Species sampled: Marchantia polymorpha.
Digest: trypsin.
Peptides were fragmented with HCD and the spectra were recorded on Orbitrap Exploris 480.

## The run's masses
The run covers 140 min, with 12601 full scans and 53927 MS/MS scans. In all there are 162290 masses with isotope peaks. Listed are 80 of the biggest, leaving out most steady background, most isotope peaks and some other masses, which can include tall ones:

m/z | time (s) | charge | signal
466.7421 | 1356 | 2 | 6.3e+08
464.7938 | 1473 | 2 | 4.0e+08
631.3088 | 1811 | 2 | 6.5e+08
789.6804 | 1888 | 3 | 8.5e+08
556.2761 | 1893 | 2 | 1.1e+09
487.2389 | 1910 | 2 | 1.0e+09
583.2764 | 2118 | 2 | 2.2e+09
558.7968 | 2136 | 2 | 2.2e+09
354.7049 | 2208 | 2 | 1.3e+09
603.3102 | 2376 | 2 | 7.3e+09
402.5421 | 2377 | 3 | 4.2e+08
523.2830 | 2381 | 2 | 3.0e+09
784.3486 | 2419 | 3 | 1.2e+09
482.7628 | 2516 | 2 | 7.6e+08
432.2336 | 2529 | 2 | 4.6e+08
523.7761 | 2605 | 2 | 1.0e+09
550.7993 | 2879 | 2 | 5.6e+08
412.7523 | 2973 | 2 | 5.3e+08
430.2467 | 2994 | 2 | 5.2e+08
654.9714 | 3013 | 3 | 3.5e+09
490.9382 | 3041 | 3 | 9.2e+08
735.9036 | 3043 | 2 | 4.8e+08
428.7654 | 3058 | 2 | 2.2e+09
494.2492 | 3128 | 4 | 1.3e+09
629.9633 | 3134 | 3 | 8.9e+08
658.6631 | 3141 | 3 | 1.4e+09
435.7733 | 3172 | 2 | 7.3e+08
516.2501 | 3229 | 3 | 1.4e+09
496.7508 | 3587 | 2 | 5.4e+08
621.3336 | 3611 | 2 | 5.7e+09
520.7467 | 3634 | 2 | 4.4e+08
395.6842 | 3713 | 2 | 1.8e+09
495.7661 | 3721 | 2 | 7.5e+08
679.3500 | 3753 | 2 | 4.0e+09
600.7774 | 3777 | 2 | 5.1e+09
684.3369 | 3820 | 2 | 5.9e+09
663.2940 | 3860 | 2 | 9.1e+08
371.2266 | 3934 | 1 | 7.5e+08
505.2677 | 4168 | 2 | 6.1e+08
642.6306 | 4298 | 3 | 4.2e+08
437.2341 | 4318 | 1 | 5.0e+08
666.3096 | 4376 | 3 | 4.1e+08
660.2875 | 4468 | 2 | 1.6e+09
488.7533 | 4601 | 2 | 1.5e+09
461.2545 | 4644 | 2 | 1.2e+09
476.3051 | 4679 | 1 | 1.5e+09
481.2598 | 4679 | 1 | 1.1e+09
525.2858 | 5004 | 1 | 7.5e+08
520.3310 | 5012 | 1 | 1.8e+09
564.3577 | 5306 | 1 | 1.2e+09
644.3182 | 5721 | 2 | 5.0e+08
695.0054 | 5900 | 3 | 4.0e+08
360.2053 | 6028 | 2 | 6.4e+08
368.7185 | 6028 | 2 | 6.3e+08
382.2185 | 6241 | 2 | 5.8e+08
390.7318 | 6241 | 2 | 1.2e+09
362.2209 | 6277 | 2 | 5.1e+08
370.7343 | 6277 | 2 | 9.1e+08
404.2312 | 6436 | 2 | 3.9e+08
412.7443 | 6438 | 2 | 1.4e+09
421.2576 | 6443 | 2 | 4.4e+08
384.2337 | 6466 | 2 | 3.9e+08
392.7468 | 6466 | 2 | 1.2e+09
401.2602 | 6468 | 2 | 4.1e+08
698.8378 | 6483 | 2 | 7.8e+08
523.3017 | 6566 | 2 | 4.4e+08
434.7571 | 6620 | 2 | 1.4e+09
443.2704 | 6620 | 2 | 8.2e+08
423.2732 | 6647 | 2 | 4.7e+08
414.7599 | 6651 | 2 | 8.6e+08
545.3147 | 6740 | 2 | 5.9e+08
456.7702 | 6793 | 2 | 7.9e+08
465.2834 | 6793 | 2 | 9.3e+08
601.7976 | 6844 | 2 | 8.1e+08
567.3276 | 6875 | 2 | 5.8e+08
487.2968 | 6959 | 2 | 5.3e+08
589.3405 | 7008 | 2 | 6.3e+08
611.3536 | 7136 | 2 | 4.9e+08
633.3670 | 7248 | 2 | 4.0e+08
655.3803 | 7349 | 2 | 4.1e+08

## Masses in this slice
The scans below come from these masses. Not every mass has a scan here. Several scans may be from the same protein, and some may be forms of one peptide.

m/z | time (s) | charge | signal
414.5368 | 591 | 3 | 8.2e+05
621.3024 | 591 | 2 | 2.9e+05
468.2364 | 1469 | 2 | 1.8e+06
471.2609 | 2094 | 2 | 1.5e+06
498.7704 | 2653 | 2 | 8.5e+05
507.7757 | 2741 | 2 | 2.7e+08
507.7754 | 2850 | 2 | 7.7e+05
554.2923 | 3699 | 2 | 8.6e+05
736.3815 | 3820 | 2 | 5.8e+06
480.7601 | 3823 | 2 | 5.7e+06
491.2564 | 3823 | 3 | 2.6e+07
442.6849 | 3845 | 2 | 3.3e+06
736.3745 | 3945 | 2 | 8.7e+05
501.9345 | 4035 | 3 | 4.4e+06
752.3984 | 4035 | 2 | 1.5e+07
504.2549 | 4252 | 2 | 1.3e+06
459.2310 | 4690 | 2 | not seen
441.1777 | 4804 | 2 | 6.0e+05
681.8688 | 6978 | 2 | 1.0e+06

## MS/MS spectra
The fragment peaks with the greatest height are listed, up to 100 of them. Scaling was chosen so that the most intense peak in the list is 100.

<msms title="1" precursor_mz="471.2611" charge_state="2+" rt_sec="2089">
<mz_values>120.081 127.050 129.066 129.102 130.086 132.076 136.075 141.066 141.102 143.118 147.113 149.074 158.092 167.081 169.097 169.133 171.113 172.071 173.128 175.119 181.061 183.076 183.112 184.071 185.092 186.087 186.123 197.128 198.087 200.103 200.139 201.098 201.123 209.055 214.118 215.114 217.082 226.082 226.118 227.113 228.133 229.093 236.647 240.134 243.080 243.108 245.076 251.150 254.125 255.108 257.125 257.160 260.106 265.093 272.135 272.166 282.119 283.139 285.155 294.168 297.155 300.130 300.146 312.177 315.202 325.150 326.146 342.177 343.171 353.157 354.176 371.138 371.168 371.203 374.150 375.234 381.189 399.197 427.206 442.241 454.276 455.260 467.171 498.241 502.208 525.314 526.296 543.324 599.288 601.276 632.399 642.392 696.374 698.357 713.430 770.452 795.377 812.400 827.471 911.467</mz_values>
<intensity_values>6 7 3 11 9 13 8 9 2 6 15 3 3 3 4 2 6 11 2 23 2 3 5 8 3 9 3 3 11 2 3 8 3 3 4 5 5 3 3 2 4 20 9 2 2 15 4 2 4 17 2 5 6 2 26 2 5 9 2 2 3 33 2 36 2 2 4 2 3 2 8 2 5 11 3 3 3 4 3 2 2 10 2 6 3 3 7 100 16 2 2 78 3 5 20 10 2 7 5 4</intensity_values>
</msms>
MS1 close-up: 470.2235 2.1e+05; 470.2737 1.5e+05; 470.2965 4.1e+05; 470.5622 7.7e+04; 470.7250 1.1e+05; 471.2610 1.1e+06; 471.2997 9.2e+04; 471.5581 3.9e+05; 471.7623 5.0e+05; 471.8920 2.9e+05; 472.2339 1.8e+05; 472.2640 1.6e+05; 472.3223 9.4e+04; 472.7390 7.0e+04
Rank 1: GGGGAVAPSIR (firm, 99%)
Assigned peaks: 175.119 -> y1, 375.234 -> y3, 543.324 -> y5, 272.166 -> y5 2+, 642.392 -> y6, 713.430 -> y7, 770.452 -> y8, 827.471 -> y9, 172.071 -> b3, 229.093 -> b4, 300.130 -> b5, 399.197 -> b6, 158.092 -> y1-NH3, 454.276 -> y4-H2O, 455.260 -> y4-NH3, 525.314 -> y5-H2O, 526.296 -> y5-NH3, 282.119 -> b5-H2O, 381.189 -> b6-H2O, 201.098 -> a4, 272.135 -> a5, 371.203 -> a6, 129.066 -> internal-GA, 141.102 -> internal-AP-CO, 143.118 -> internal-AV-CO, 167.081 -> internal-PS-H2O, 169.097 -> internal-AP, 171.113 -> internal-AV, 173.128 -> internal-SI-CO, 183.112 -> internal-SI-H2O, 185.092 -> internal-PS, 186.087 -> internal-GGA, 201.123 -> internal-SI, 228.133 -> internal-GAV, 243.108 -> internal-GGGA, 285.155 -> internal-GGAV

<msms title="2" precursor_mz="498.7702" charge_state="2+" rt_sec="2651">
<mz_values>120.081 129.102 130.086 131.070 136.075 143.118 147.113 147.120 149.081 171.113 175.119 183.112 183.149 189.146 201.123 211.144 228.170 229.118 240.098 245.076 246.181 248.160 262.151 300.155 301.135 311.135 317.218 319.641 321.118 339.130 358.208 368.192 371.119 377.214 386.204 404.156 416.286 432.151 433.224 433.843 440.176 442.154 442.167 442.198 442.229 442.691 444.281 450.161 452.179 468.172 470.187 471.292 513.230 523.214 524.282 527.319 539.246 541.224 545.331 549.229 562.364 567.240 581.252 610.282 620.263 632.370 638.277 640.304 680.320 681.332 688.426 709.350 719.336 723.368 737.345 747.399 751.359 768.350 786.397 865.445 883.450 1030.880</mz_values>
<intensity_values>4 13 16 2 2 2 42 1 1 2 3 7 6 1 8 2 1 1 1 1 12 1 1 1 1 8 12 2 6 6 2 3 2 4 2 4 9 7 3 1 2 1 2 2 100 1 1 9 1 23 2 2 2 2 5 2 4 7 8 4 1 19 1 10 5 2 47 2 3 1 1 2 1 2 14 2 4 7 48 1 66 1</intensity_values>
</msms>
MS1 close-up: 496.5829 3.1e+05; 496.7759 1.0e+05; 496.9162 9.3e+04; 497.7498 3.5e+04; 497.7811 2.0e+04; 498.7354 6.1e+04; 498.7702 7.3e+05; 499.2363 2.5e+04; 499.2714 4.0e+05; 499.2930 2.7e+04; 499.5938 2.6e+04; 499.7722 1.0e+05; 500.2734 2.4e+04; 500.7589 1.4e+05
Rank 1: LPD(-h2o)GSEVAVK (fair, 65%); or LPDGS(-h2o)EVAVK (speculative, 20%)
The doubt is over which residue is modified.
Assigned peaks under the best match: 147.113 -> y1, 246.181 -> y2, 317.218 -> y3, 416.286 -> y4, 545.331 -> y5, 786.397 -> y8, 883.450 -> y9, 442.229 -> y9 2+, 211.144 -> b2, 581.252 -> b6, 680.320 -> b7, 751.359 -> b8, 129.102 -> y1-H2O, 130.086 -> y1-NH3, 228.170 -> y2-H2O, 527.319 -> y5-H2O, 865.445 -> y9-H2O, 433.224 -> y9-H2O 2+, 183.149 -> a2, 723.368 -> a8, 143.118 -> internal-VA-CO, 171.113 -> internal-VA, 201.123 -> internal-EV-CO, 229.118 -> internal-EV, 300.155 -> internal-EVA, 339.130 -> internal-PD(-h2o)GS, 371.119 -> internal-D(-h2o)GSE, 468.172 -> internal-PD(-h2o)GSE, 567.240 -> internal-PD(-h2o)GSEV

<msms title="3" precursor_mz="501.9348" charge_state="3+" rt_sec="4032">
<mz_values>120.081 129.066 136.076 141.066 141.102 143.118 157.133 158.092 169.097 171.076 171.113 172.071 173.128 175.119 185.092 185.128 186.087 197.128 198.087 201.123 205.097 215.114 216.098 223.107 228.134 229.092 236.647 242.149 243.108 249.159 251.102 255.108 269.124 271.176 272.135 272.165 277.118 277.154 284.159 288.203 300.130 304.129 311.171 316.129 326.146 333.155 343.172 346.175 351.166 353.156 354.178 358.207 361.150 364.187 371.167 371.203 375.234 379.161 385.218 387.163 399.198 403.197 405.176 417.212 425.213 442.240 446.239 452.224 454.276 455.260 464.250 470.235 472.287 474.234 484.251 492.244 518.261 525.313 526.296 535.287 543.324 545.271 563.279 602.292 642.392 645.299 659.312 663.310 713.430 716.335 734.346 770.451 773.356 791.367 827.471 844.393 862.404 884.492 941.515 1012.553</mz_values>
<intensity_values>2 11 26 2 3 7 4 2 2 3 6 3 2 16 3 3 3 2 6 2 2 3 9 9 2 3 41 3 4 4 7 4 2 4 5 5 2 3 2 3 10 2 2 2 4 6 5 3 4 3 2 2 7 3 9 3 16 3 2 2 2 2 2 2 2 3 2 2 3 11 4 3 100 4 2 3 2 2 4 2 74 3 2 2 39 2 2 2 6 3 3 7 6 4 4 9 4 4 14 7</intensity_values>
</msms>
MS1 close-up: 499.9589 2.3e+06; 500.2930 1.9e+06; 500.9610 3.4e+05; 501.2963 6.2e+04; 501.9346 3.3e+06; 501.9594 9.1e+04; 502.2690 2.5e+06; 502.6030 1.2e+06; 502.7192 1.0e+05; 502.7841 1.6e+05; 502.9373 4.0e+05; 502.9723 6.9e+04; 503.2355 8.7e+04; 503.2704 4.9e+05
Against scan 1, this peptide measures about 562.27 Da heavier. The peaks in common include scan 1's y1, y3, y5, y5 2+, y6, y7, y8 and y9. Moved by the same mass: that scan's b3 to 734.346 (b9 here), b4 to 791.367 (b10 here), b5 to 862.404 (b11 here).
Rank 1: GASYLAGGGGAVAPSIR (firm, 99%)
Assigned peaks: 175.119 -> y1, 288.203 -> y2, 375.234 -> y3, 472.287 -> y4, 236.647 -> y4 2+, 543.324 -> y5, 272.165 -> y5 2+, 642.392 -> y6, 713.430 -> y7, 770.451 -> y8, 827.471 -> y9, 884.492 -> y10, 941.515 -> y11, 1012.553 -> y12, 129.066 -> b2, 216.098 -> b3, 379.161 -> b4, 492.244 -> b5, 563.279 -> b6, 734.346 -> b9, 791.367 -> b10, 862.404 -> b11, 158.092 -> y1-NH3, 271.176 -> y2-NH3, 358.207 -> y3-NH3, 454.276 -> y4-H2O, 455.260 -> y4-NH3, 228.134 -> y4-NH3 2+, 525.313 -> y5-H2O, 526.296 -> y5-NH3, 198.087 -> b3-H2O, 361.150 -> b4-H2O, 474.234 -> b5-H2O, 545.271 -> b6-H2O, 602.292 -> b7-H2O, 659.312 -> b8-H2O, 716.335 -> b9-H2O, 773.356 -> b10-H2O, 844.393 -> b11-H2O, 351.166 -> a4, 464.250 -> a5, 535.287 -> a6, 141.102 -> internal-AP-CO, 143.118 -> internal-AV-CO, 157.133 -> internal-LA-CO, 169.097 -> internal-AP, 171.113 -> internal-AV, 172.071 -> internal-GGG, 173.128 -> internal-SI-CO, 185.092 -> internal-PS, 185.128 -> internal-LA, 186.087 -> internal-AGG, 201.123 -> internal-SI, 223.107 -> internal-SY-CO, 229.092 -> internal-GGGG, 242.149 -> internal-LAG, 243.108 -> internal-AGGG, 249.159 -> internal-YL-CO, 251.102 -> internal-SY, 277.154 -> internal-YL, 346.175 -> internal-SYL-H2O, 364.187 -> internal-SYL, 136.076 -> Imm-Y

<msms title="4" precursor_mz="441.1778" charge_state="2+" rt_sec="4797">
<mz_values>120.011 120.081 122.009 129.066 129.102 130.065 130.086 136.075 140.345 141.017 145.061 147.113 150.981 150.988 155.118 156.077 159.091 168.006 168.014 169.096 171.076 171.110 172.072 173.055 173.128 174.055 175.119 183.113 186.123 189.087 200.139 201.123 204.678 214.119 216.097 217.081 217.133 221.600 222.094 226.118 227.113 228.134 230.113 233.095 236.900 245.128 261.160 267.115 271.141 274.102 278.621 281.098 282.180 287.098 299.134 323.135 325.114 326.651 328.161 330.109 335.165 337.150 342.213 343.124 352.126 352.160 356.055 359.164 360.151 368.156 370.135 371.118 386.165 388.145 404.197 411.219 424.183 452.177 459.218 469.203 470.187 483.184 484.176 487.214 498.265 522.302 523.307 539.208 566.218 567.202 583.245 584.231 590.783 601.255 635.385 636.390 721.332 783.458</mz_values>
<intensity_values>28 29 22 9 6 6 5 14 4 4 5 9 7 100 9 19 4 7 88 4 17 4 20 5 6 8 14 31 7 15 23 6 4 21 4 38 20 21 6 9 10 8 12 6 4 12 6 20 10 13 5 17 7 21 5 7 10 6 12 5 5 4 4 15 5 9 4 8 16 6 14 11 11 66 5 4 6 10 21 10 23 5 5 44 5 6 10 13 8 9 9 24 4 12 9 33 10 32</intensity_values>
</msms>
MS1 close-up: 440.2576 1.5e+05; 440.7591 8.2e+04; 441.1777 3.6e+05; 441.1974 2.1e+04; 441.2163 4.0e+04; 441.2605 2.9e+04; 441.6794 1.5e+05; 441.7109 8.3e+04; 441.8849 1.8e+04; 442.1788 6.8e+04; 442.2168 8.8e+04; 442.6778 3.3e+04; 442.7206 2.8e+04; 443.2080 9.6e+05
Rank 1: TDGNVNLC(mmts) (firm, 99%)
Assigned peaks: 168.014 -> y1, 281.098 -> y2, 217.081 -> b2, 274.102 -> b3, 388.145 -> b4, 487.214 -> b5, 601.255 -> b6, 370.135 -> b4-H2O, 371.118 -> b4-NH3, 469.203 -> b5-H2O, 470.187 -> b5-NH3, 583.245 -> b6-H2O, 584.231 -> b6-NH3, 189.087 -> a2, 360.151 -> a4, 459.218 -> a5, 271.141 -> internal-GNV, 287.098 -> internal-DGN, 328.161 -> internal-NVN, 386.165 -> internal-DGNV

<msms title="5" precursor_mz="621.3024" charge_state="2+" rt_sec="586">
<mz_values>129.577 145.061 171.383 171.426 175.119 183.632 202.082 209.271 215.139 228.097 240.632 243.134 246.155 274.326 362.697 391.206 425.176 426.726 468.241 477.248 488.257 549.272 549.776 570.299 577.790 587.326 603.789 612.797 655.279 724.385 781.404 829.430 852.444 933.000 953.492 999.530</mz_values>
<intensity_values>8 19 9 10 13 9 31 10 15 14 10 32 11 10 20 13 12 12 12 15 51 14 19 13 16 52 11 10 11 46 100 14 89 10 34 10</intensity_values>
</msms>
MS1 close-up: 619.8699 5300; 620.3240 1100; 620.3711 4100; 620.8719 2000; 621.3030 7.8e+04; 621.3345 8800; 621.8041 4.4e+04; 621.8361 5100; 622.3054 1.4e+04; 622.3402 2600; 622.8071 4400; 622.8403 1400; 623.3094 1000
Rank 1: SGGSTAGHVNQAR (firm, 99%)
Assigned peaks: 175.119 -> y1, 246.155 -> y2, 488.257 -> y4, 587.326 -> y5, 724.385 -> y6, 362.697 -> y6 2+, 781.404 -> y7, 391.206 -> y7 2+, 852.444 -> y8, 426.726 -> y8 2+, 953.492 -> y9, 477.248 -> y9 2+, 549.272 -> y11 2+, 577.790 -> y12 2+, 145.061 -> b2, 202.082 -> b3, 655.279 -> b8, 570.299 -> y5-NH3, 468.241 -> y9-H2O 2+, 549.776 -> y11 2+ M+1

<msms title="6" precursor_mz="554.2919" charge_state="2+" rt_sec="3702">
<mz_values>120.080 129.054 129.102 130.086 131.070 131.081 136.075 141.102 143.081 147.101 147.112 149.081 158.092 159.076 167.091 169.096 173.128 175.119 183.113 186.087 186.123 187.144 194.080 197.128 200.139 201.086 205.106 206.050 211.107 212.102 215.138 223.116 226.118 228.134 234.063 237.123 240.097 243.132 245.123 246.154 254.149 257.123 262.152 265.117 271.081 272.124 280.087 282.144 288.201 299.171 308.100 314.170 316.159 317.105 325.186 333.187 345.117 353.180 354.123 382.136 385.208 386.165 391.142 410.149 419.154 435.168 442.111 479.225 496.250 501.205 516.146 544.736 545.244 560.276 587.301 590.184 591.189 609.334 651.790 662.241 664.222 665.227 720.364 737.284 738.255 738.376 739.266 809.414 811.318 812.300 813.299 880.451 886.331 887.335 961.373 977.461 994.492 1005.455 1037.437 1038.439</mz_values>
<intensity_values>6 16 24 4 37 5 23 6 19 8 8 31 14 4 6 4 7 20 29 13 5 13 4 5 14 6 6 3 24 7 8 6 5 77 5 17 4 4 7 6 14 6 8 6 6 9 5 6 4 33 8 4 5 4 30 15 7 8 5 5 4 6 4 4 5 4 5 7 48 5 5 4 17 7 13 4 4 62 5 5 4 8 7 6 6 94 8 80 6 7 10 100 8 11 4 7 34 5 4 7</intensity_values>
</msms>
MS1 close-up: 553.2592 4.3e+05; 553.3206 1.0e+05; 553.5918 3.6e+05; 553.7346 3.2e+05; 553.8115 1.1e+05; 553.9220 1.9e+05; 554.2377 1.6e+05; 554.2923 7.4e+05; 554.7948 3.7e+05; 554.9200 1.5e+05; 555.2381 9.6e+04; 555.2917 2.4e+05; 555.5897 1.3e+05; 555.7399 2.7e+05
Rank 1: LNAAEIYASR (firm, 99%)
Assigned peaks: 175.119 -> y1, 262.152 -> y2, 333.187 -> y3, 496.250 -> y4, 609.334 -> y5, 738.376 -> y6, 809.414 -> y7, 880.451 -> y8, 994.492 -> y9, 228.134 -> b2, 299.171 -> b3, 158.092 -> y1-NH3, 245.123 -> y2-NH3, 316.159 -> y3-NH3, 479.225 -> y4-NH3, 720.364 -> y6-H2O, 977.461 -> y9-NH3, 211.107 -> b2-NH3, 282.144 -> b3-NH3, 353.180 -> b4-NH3, 200.139 -> a2, 131.081 -> internal-AS-CO, 143.081 -> internal-AA, 159.076 -> internal-AS, 186.087 -> internal-NA, 201.086 -> internal-AE, 215.138 -> internal-EI-CO, 243.132 -> internal-EI, 257.123 -> internal-NAA, 272.124 -> internal-AAE, 314.170 -> internal-AEI, 385.208 -> internal-AAEI, 386.165 -> internal-NAAE, 136.075 -> Imm-Y

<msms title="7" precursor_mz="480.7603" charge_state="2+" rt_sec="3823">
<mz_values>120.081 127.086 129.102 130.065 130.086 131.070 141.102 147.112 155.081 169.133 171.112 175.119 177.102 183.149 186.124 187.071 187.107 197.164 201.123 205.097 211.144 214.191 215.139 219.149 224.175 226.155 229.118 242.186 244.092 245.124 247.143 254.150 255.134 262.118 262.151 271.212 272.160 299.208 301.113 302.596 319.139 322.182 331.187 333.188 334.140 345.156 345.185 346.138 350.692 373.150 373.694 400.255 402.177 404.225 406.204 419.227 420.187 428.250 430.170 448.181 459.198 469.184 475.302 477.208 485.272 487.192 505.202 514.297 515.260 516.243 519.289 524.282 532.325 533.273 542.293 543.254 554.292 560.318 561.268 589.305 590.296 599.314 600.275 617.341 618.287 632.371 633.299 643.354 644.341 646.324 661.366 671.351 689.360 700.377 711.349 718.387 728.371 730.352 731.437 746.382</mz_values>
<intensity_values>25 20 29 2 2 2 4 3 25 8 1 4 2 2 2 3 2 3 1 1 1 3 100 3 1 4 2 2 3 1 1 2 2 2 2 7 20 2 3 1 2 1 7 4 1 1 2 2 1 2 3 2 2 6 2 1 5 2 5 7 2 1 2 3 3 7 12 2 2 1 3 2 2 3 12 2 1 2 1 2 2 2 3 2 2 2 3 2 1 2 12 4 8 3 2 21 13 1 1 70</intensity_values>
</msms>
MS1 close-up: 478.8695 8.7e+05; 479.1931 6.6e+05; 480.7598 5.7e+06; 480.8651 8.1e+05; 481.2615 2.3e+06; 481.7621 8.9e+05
Rank 1: KIGEGGFGPV (firm, 99%)
Assigned peaks: 215.139 -> y2, 272.160 -> y3, 419.227 -> y4, 533.273 -> y6, 242.186 -> b2, 299.208 -> b3, 428.250 -> b4, 485.272 -> b5, 542.293 -> b6, 689.360 -> b7, 345.185 -> b7 2+, 746.382 -> b8, 373.694 -> b8 2+, 254.150 -> y3-H2O, 224.175 -> b2-H2O, 524.282 -> b6-H2O, 671.351 -> b7-H2O, 728.371 -> b8-H2O, 214.191 -> a2, 271.212 -> a3, 400.255 -> a4, 514.297 -> a6, 661.366 -> a7, 718.387 -> a8, 127.086 -> internal-GP-CO, 155.081 -> internal-GP, 171.112 -> internal-IG, 177.102 -> internal-GF-CO, 187.071 -> internal-GE, 205.097 -> internal-GF, 244.092 -> internal-GEG, 262.118 -> internal-GGF, 301.113 -> internal-GEGG, 319.139 -> internal-GGFG, 120.081 -> Imm-F

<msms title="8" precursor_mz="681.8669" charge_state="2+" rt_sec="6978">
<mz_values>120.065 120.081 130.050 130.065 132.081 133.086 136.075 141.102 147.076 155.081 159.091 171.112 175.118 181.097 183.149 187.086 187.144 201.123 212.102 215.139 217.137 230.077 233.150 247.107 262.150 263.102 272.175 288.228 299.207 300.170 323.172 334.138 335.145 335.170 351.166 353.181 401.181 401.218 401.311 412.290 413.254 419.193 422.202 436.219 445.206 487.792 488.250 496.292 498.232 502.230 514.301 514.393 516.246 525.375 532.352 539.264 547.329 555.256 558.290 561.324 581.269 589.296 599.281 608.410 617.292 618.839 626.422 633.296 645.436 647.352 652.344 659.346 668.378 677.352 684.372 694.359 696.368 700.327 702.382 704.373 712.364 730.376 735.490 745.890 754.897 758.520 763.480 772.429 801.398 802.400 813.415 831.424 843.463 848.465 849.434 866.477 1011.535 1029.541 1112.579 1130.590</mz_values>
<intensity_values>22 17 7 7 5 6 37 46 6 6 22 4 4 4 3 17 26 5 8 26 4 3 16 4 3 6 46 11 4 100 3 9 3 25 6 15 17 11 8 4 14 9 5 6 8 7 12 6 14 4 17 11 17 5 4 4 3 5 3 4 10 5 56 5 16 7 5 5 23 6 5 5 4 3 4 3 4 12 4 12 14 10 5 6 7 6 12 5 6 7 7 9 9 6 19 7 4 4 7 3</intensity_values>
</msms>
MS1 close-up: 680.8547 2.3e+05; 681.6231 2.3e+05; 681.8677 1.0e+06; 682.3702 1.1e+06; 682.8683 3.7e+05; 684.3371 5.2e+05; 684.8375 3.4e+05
Rank 1: LWITPGPTYTIT (firm, 99%)
Assigned peaks: 120.065 -> y1, 233.150 -> y2, 849.434 -> y8, 300.170 -> b2, 413.254 -> b3, 514.301 -> b4, 668.378 -> b6, 866.477 -> b8, 1029.541 -> b9, 1130.590 -> b10, 215.139 -> y2-H2O, 677.352 -> y6-H2O, 831.424 -> y8-H2O, 496.292 -> b4-H2O, 848.465 -> b8-H2O, 1011.535 -> b9-H2O, 1112.579 -> b10-H2O, 272.175 -> a2, 353.181 -> internal-TPGP, 401.218 -> internal-WIT, 419.193 -> internal-GPTY, 516.246 -> internal-PGPTY, 617.292 -> internal-PGPTYT, 136.075 -> Imm-Y, 159.091 -> Imm-W

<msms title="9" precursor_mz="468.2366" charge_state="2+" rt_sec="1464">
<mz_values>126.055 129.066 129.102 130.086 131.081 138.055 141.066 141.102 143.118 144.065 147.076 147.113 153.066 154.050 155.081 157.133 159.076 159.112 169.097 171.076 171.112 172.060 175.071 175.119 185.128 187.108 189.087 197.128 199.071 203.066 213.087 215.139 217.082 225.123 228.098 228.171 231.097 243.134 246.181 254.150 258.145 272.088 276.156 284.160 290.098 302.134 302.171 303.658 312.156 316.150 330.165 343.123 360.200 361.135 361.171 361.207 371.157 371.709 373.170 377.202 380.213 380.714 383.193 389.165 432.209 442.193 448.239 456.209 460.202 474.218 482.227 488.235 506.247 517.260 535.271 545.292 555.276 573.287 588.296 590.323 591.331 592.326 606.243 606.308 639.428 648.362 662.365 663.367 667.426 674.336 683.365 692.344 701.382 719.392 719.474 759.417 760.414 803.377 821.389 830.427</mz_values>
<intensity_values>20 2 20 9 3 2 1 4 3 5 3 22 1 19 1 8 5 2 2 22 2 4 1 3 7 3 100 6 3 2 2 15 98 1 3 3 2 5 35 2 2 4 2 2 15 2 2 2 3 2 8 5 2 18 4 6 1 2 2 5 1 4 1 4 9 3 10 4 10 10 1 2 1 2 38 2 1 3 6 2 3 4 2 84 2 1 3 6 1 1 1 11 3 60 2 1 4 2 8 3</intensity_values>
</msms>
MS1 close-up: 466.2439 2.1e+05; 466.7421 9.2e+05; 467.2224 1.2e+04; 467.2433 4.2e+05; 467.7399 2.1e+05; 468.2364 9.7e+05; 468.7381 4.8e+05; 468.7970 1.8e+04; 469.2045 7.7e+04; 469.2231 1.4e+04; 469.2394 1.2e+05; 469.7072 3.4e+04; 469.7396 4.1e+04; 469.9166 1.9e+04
Rank 1: SEIASSDVK (firm, 99%)
Assigned peaks: 147.113 -> y1, 246.181 -> y2, 361.207 -> y3, 448.239 -> y4, 535.271 -> y5, 606.308 -> y6, 303.658 -> y6 2+, 719.392 -> y7, 360.200 -> y7 2+, 217.082 -> b2, 330.165 -> b3, 488.235 -> b5, 129.102 -> y1-H2O, 130.086 -> y1-NH3, 228.171 -> y2-H2O, 517.260 -> y5-H2O, 588.296 -> y6-H2O, 701.382 -> y7-H2O, 830.427 -> y8-H2O, 199.071 -> b2-H2O, 312.156 -> b3-H2O, 383.193 -> b4-H2O, 189.087 -> a2, 302.171 -> a3, 131.081 -> internal-AS-CO, 141.066 -> internal-AS-H2O, 147.076 -> internal-SS-CO, 157.133 -> internal-IA-CO, 159.076 -> internal-AS, 175.071 -> internal-SS, 185.128 -> internal-IA, 203.066 -> internal-SD, 215.139 -> internal-EI-CO, 225.123 -> internal-EI-H2O, 243.134 -> internal-EI, 272.088 -> internal-SSD-H2O, 290.098 -> internal-SSD, 302.134 -> internal-SDV, 361.135 -> internal-ASSD, 389.165 -> internal-SSDV

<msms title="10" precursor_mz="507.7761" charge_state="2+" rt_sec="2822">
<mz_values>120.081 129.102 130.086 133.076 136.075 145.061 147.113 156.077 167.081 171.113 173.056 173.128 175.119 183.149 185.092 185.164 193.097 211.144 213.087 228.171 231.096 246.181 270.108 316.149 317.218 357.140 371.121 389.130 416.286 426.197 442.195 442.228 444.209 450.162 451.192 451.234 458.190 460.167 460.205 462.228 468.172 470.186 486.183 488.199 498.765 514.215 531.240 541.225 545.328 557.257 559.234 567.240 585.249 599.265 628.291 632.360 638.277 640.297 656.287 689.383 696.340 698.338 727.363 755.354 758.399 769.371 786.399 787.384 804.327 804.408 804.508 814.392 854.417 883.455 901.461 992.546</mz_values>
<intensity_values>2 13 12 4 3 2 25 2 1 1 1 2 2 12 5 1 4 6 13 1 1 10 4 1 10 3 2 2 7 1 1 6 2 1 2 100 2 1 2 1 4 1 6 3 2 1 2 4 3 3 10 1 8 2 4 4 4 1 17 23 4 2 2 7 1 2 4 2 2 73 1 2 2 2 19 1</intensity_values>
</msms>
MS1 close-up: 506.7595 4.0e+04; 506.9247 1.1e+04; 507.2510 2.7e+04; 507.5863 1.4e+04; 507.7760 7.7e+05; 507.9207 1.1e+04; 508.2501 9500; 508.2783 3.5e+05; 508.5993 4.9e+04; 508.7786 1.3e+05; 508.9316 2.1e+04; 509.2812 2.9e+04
Rank 1: LPDGSEVAVK (firm, 99%)
Assigned peaks: 147.113 -> y1, 246.181 -> y2, 317.218 -> y3, 416.286 -> y4, 545.328 -> y5, 632.360 -> y6, 689.383 -> y7, 804.408 -> y8, 901.461 -> y9, 451.234 -> y9 2+, 211.144 -> b2, 599.265 -> b6, 698.338 -> b7, 769.371 -> b8, 129.102 -> y1-H2O, 130.086 -> y1-NH3, 228.171 -> y2-H2O, 786.399 -> y8-H2O, 787.384 -> y8-NH3, 883.455 -> y9-H2O, 442.228 -> y9-H2O 2+, 183.149 -> a2, 145.061 -> internal-GS, 171.113 -> internal-VA, 173.056 -> internal-DG, 185.092 -> internal-PD-CO, 213.087 -> internal-PD, 270.108 -> internal-PDG, 316.149 -> internal-SEV, 357.140 -> internal-PDGS, 389.130 -> internal-DGSE, 486.183 -> internal-PDGSE, 585.249 -> internal-PDGSEV

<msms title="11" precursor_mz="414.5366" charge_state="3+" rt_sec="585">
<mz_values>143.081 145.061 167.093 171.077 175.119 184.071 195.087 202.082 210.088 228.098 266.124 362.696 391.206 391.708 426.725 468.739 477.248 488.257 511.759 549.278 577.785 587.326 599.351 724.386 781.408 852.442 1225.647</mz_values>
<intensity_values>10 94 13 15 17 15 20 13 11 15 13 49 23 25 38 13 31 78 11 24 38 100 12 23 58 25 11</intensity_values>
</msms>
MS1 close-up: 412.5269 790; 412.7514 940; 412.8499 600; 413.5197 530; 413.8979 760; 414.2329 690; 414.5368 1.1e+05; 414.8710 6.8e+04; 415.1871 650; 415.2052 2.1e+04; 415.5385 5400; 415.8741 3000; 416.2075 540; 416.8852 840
The same neutral mass as scan 5, in a different charge state and at about the same time. The peaks in common include that scan's y6 2+, y7, y7 2+, y8, y8 2+, y9 2+, y11 2+ and y12 2+.
Rank 1: SGGSTAGHVNQAR (firm, 99%)
Assigned peaks: 175.119 -> y1, 488.257 -> y4, 587.326 -> y5, 724.386 -> y6, 362.696 -> y6 2+, 781.408 -> y7, 391.206 -> y7 2+, 852.442 -> y8, 426.725 -> y8 2+, 477.248 -> y9 2+, 549.278 -> y11 2+, 577.785 -> y12 2+, 145.061 -> b2, 202.082 -> b3, 468.739 -> y9-NH3 2+, 511.759 -> y10-H2O 2+, 184.071 -> b3-H2O, 167.093 -> internal-GH-CO, 195.087 -> internal-GH, 266.124 -> internal-AGH

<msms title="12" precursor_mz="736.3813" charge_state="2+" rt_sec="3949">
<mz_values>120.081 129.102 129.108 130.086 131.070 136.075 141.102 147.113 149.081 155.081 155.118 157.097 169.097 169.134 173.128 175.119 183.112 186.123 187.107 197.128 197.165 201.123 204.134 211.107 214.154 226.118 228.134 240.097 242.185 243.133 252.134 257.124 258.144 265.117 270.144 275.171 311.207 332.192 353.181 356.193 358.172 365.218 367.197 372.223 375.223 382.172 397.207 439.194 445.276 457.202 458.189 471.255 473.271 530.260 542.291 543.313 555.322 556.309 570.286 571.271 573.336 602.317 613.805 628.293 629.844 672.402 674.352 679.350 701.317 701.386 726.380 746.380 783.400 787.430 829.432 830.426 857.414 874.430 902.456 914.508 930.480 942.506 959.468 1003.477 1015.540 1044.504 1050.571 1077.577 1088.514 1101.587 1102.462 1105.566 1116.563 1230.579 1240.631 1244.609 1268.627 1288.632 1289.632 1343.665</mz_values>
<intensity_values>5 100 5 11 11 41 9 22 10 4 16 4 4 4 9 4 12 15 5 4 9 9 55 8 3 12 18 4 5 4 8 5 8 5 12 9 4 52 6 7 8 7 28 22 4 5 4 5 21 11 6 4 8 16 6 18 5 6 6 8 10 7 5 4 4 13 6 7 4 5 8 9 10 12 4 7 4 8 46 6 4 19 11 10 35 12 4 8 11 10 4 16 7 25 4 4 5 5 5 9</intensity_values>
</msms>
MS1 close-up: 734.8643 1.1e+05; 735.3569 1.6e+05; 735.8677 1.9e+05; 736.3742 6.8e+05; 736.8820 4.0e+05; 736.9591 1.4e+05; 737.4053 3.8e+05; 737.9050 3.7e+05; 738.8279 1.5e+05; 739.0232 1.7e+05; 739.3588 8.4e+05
Relative to scan 7, the neutral mass is about 511.24 Da heavier. Shared peaks include that scan's b2, b6 and b8. Moved by the same mass: scan 7's y2 to 726.380 (y6 here), y3 to 783.400 (y7 here), y6 to 1044.504 (y10 here).
Rank 1: KIGEGGFGPVYYGK (firm, 99%)
Assigned peaks: 147.113 -> y1, 204.134 -> y2, 367.197 -> y3, 530.260 -> y4, 726.380 -> y6, 783.400 -> y7, 1044.504 -> y10, 1230.579 -> y12, 1343.665 -> y13, 242.185 -> b2, 542.291 -> b6, 746.380 -> b8, 942.506 -> b10, 1105.566 -> b11, 1268.627 -> b12, 129.102 -> y1-H2O, 130.086 -> y1-NH3, 186.123 -> y2-H2O, 187.107 -> y2-NH3, 914.508 -> a10, 1077.577 -> a11, 1240.631 -> a12, 120.081 -> Imm-F, 136.075 -> Imm-Y

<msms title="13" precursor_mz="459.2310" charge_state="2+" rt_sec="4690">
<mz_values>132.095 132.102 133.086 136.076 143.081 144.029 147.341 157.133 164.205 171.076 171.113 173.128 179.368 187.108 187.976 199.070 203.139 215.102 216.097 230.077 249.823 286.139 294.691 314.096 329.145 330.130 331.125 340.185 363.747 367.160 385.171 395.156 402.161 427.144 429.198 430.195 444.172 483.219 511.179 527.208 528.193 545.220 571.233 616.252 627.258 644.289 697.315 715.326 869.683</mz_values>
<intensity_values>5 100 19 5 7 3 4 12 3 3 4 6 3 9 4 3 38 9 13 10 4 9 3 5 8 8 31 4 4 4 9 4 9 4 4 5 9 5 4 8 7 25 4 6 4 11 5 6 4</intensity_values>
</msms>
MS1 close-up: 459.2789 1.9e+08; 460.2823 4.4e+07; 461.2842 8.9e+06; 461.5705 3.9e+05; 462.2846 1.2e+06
Rank 1: TNDVDVAAL (firm, 99%)
Assigned peaks: 132.102 -> y1, 203.139 -> y2, 216.097 -> b2, 331.125 -> b3, 430.195 -> b4, 545.220 -> b5, 644.289 -> b6, 715.326 -> b7, 199.070 -> b2-NH3, 314.096 -> b3-NH3, 527.208 -> b5-H2O, 528.193 -> b5-NH3, 627.258 -> b6-NH3, 697.315 -> b7-H2O, 143.081 -> internal-AA, 171.113 -> internal-VA, 187.108 -> internal-DV-CO, 215.102 -> internal-DV, 230.077 -> internal-ND, 286.139 -> internal-DVA, 329.145 -> internal-NDV, 330.130 -> internal-DVD, 429.198 -> internal-DVDV, 444.172 -> internal-NDVD

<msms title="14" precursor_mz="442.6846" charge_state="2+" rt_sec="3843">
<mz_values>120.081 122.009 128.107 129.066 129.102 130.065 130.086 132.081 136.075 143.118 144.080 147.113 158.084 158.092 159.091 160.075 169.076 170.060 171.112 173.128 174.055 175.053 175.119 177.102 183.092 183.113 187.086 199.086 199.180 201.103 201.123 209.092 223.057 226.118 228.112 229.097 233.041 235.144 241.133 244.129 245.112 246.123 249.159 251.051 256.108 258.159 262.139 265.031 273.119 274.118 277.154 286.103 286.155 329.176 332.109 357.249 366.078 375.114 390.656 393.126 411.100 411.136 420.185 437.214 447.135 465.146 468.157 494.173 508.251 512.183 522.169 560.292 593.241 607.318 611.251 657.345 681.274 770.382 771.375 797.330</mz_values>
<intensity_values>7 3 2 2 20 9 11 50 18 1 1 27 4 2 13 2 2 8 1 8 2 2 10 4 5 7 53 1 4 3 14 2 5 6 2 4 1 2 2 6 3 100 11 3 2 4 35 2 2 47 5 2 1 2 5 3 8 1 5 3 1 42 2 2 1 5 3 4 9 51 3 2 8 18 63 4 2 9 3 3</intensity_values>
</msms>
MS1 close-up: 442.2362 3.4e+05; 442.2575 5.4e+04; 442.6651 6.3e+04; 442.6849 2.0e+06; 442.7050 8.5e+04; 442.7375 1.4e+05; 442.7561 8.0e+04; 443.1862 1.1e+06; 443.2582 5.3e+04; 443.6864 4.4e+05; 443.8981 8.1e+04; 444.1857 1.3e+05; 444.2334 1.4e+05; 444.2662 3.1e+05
Rank 1: SWVTC(mmts)DK (firm, 99%)
Assigned peaks: 147.113 -> y1, 262.139 -> y2, 411.136 -> y3, 512.183 -> y4, 611.251 -> y5, 797.330 -> y6, 274.118 -> b2, 129.102 -> y1-H2O, 130.086 -> y1-NH3, 244.129 -> y2-H2O, 245.112 -> y2-NH3, 393.126 -> y3-H2O, 494.173 -> y4-H2O, 593.241 -> y5-H2O, 390.656 -> y6-NH3 2+, 256.108 -> b2-H2O, 246.123 -> a2, 173.128 -> internal-VT-CO, 183.113 -> internal-VT-H2O, 201.123 -> internal-VT, 223.057 -> internal-TC(mmts)-CO, 233.041 -> internal-TC(mmts)-H2O, 251.051 -> internal-TC(mmts), 258.159 -> internal-WV-CO, 265.031 -> internal-C(mmts)D, 286.155 -> internal-WV, 366.078 -> internal-TC(mmts)D, 465.146 -> internal-VTC(mmts)D, 159.091 -> Imm-W

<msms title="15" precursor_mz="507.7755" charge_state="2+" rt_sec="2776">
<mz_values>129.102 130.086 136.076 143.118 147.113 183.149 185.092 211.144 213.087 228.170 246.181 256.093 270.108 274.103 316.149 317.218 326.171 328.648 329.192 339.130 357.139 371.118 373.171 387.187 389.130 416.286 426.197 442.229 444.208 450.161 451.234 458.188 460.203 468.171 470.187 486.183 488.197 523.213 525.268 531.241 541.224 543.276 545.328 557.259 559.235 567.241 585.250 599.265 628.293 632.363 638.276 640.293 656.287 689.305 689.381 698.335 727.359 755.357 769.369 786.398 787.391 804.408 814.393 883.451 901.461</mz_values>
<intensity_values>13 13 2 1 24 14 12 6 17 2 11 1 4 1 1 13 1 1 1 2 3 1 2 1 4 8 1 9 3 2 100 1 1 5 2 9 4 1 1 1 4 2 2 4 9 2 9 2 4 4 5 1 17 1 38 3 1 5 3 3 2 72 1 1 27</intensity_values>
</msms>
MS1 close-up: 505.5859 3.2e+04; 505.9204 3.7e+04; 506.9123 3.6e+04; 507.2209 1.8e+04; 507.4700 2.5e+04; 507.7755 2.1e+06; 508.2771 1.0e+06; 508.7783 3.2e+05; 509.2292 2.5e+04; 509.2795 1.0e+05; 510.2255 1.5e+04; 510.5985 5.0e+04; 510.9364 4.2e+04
Same precursor as scan 10. The peaks in common include that scan's y3, y4, y5, y6, y7, y8, y9 and y9 2+.
Rank 1: LPDGSEVAVK (firm, 99%)
Assigned peaks: 147.113 -> y1, 246.181 -> y2, 317.218 -> y3, 416.286 -> y4, 545.328 -> y5, 632.363 -> y6, 689.381 -> y7, 804.408 -> y8, 901.461 -> y9, 451.234 -> y9 2+, 211.144 -> b2, 326.171 -> b3, 599.265 -> b6, 698.335 -> b7, 769.369 -> b8, 129.102 -> y1-H2O, 130.086 -> y1-NH3, 228.170 -> y2-H2O, 786.398 -> y8-H2O, 883.451 -> y9-H2O, 442.229 -> y9-H2O 2+, 183.149 -> a2, 185.092 -> internal-PD-CO, 213.087 -> internal-PD, 256.093 -> internal-GSE-H2O, 270.108 -> internal-PDG, 274.103 -> internal-GSE, 316.149 -> internal-SEV, 357.139 -> internal-PDGS, 373.171 -> internal-GSEV, 387.187 -> internal-SEVA, 389.130 -> internal-DGSE, 486.183 -> internal-PDGSE, 585.250 -> internal-PDGSEV

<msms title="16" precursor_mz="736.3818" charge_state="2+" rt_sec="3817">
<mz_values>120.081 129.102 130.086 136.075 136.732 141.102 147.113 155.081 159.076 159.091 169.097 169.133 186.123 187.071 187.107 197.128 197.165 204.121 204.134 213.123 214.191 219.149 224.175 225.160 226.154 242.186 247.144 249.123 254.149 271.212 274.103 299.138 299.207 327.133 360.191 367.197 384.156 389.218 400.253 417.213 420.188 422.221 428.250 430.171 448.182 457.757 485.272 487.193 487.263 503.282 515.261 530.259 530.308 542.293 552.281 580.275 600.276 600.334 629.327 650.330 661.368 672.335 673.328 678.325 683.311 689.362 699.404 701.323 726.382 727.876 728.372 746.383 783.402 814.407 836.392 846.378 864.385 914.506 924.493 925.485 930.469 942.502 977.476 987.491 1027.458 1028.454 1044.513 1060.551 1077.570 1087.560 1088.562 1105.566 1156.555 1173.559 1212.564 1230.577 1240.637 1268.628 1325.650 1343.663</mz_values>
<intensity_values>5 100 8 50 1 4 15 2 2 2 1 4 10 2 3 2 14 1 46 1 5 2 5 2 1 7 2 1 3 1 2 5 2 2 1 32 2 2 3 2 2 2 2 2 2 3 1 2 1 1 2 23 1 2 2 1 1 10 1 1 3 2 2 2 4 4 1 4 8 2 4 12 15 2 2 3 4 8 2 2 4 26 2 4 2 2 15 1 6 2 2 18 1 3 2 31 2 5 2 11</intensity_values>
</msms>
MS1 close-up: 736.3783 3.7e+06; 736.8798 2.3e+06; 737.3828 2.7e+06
Same precursor as scan 12, but 2 min earlier. The peaks in common include that scan's y2, y3, y4, y6, y7, y10, y12 and y13.
Rank 1: KIGEGGFGPVYYGK (firm, 99%)
Assigned peaks: 147.113 -> y1, 204.134 -> y2, 367.197 -> y3, 530.259 -> y4, 629.327 -> y5, 726.382 -> y6, 783.402 -> y7, 930.469 -> y8, 987.491 -> y9, 1044.513 -> y10, 1173.559 -> y11, 1230.577 -> y12, 1343.663 -> y13, 672.335 -> y13 2+, 242.186 -> b2, 299.207 -> b3, 428.250 -> b4, 485.272 -> b5, 542.293 -> b6, 689.362 -> b7, 746.383 -> b8, 422.221 -> b9 2+, 942.502 -> b10, 1105.566 -> b11, 1268.628 -> b12, 1325.650 -> b13, 129.102 -> y1-H2O, 130.086 -> y1-NH3, 186.123 -> y2-H2O, 187.107 -> y2-NH3, 1212.564 -> y12-H2O, 224.175 -> b2-H2O, 225.160 -> b2-NH3, 728.372 -> b8-H2O, 924.493 -> b10-H2O, 1087.560 -> b11-H2O, 214.191 -> a2, 271.212 -> a3, 400.253 -> a4, 661.368 -> a7, 914.506 -> a10, 1077.570 -> a11, 1240.637 -> a12, 155.081 -> internal-GP, 169.133 -> internal-PV-CO, 187.071 -> internal-GE, 197.128 -> internal-PV, 254.149 -> internal-GPV, 299.138 -> internal-YY-CO, 327.133 -> internal-YY, 360.191 -> internal-PVY, 384.156 -> internal-YYG, 417.213 -> internal-GPVY, 580.275 -> internal-PVYYG, 120.081 -> Imm-F, 136.075 -> Imm-Y, 1088.562 -> b11-H2O M+1
Likely co-fragmented peptide: SADADEWVPPSATK (2+), giving 159.076 -> b2, 274.103 -> b3, 503.282 -> y5, 600.334 -> y6, 699.404 -> y7

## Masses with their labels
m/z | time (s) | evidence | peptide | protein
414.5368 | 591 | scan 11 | SGGSTAGHVNQAR | non-specific serine/threonine protein kinase (A0AAF6BB89)
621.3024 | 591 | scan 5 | SGGSTAGHVNQAR | non-specific serine/threonine protein kinase (A0AAF6BB89)
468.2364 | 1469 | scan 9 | SEIASSDVK | non-specific serine/threonine protein kinase (A0AAF6BB89)
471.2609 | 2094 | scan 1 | GGGGAVAPSIR | non-specific serine/threonine protein kinase (A0AAF6BB89)
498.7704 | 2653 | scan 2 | LPD(-h2o)GSEVAVK (site uncertain) | non-specific serine/threonine protein kinase (A0AAF6BB89)
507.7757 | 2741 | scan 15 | LPDGSEVAVK | non-specific serine/threonine protein kinase (A0AAF6BB89)
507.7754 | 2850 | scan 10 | LPDGSEVAVK | non-specific serine/threonine protein kinase (A0AAF6BB89)
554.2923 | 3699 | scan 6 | LNAAEIYASR | non-specific serine/threonine protein kinase (A0AAF6BB89)
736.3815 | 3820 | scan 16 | KIGEGGFGPVYYGK | non-specific serine/threonine protein kinase (A0AAF6BB89)
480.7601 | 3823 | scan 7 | KIGEGGFGPV | non-specific serine/threonine protein kinase (A0AAF6BB89)
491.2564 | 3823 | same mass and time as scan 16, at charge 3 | KIGEGGFGPVYYGK | non-specific serine/threonine protein kinase (A0AAF6BB89)
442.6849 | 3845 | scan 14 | SWVTC(mmts)DK | non-specific serine/threonine protein kinase (A0AAF6BB89)
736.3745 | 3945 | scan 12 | KIGEGGFGPVYYGK | non-specific serine/threonine protein kinase (A0AAF6BB89)
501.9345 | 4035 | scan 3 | GASYLAGGGGAVAPSIR | non-specific serine/threonine protein kinase (A0AAF6BB89)
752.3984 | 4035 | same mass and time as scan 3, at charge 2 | GASYLAGGGGAVAPSIR | non-specific serine/threonine protein kinase (A0AAF6BB89)
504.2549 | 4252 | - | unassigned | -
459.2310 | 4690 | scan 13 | TNDVDVAAL | non-specific serine/threonine protein kinase (A0AAF6BB89)
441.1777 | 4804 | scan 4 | TDGNVNLC(mmts) | non-specific serine/threonine protein kinase (A0AAF6BB89)
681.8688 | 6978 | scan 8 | LWITPGPTYTIT | non-specific serine/threonine protein kinase (A0AAF6BB89)

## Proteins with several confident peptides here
- Scans 1, 2, 3, 4, 5, 6, 7, 8, 9, 10, 11, 12, 13, 14, 15 and 16: 12 peptides of non-specific serine/threonine protein kinase (Mp_4g18390, A0AAF6BB89). These scans cover residues 218-229, 346-355, 362-370, 393-399, 504-511, 575-613 and 630-653 of its 983 residues.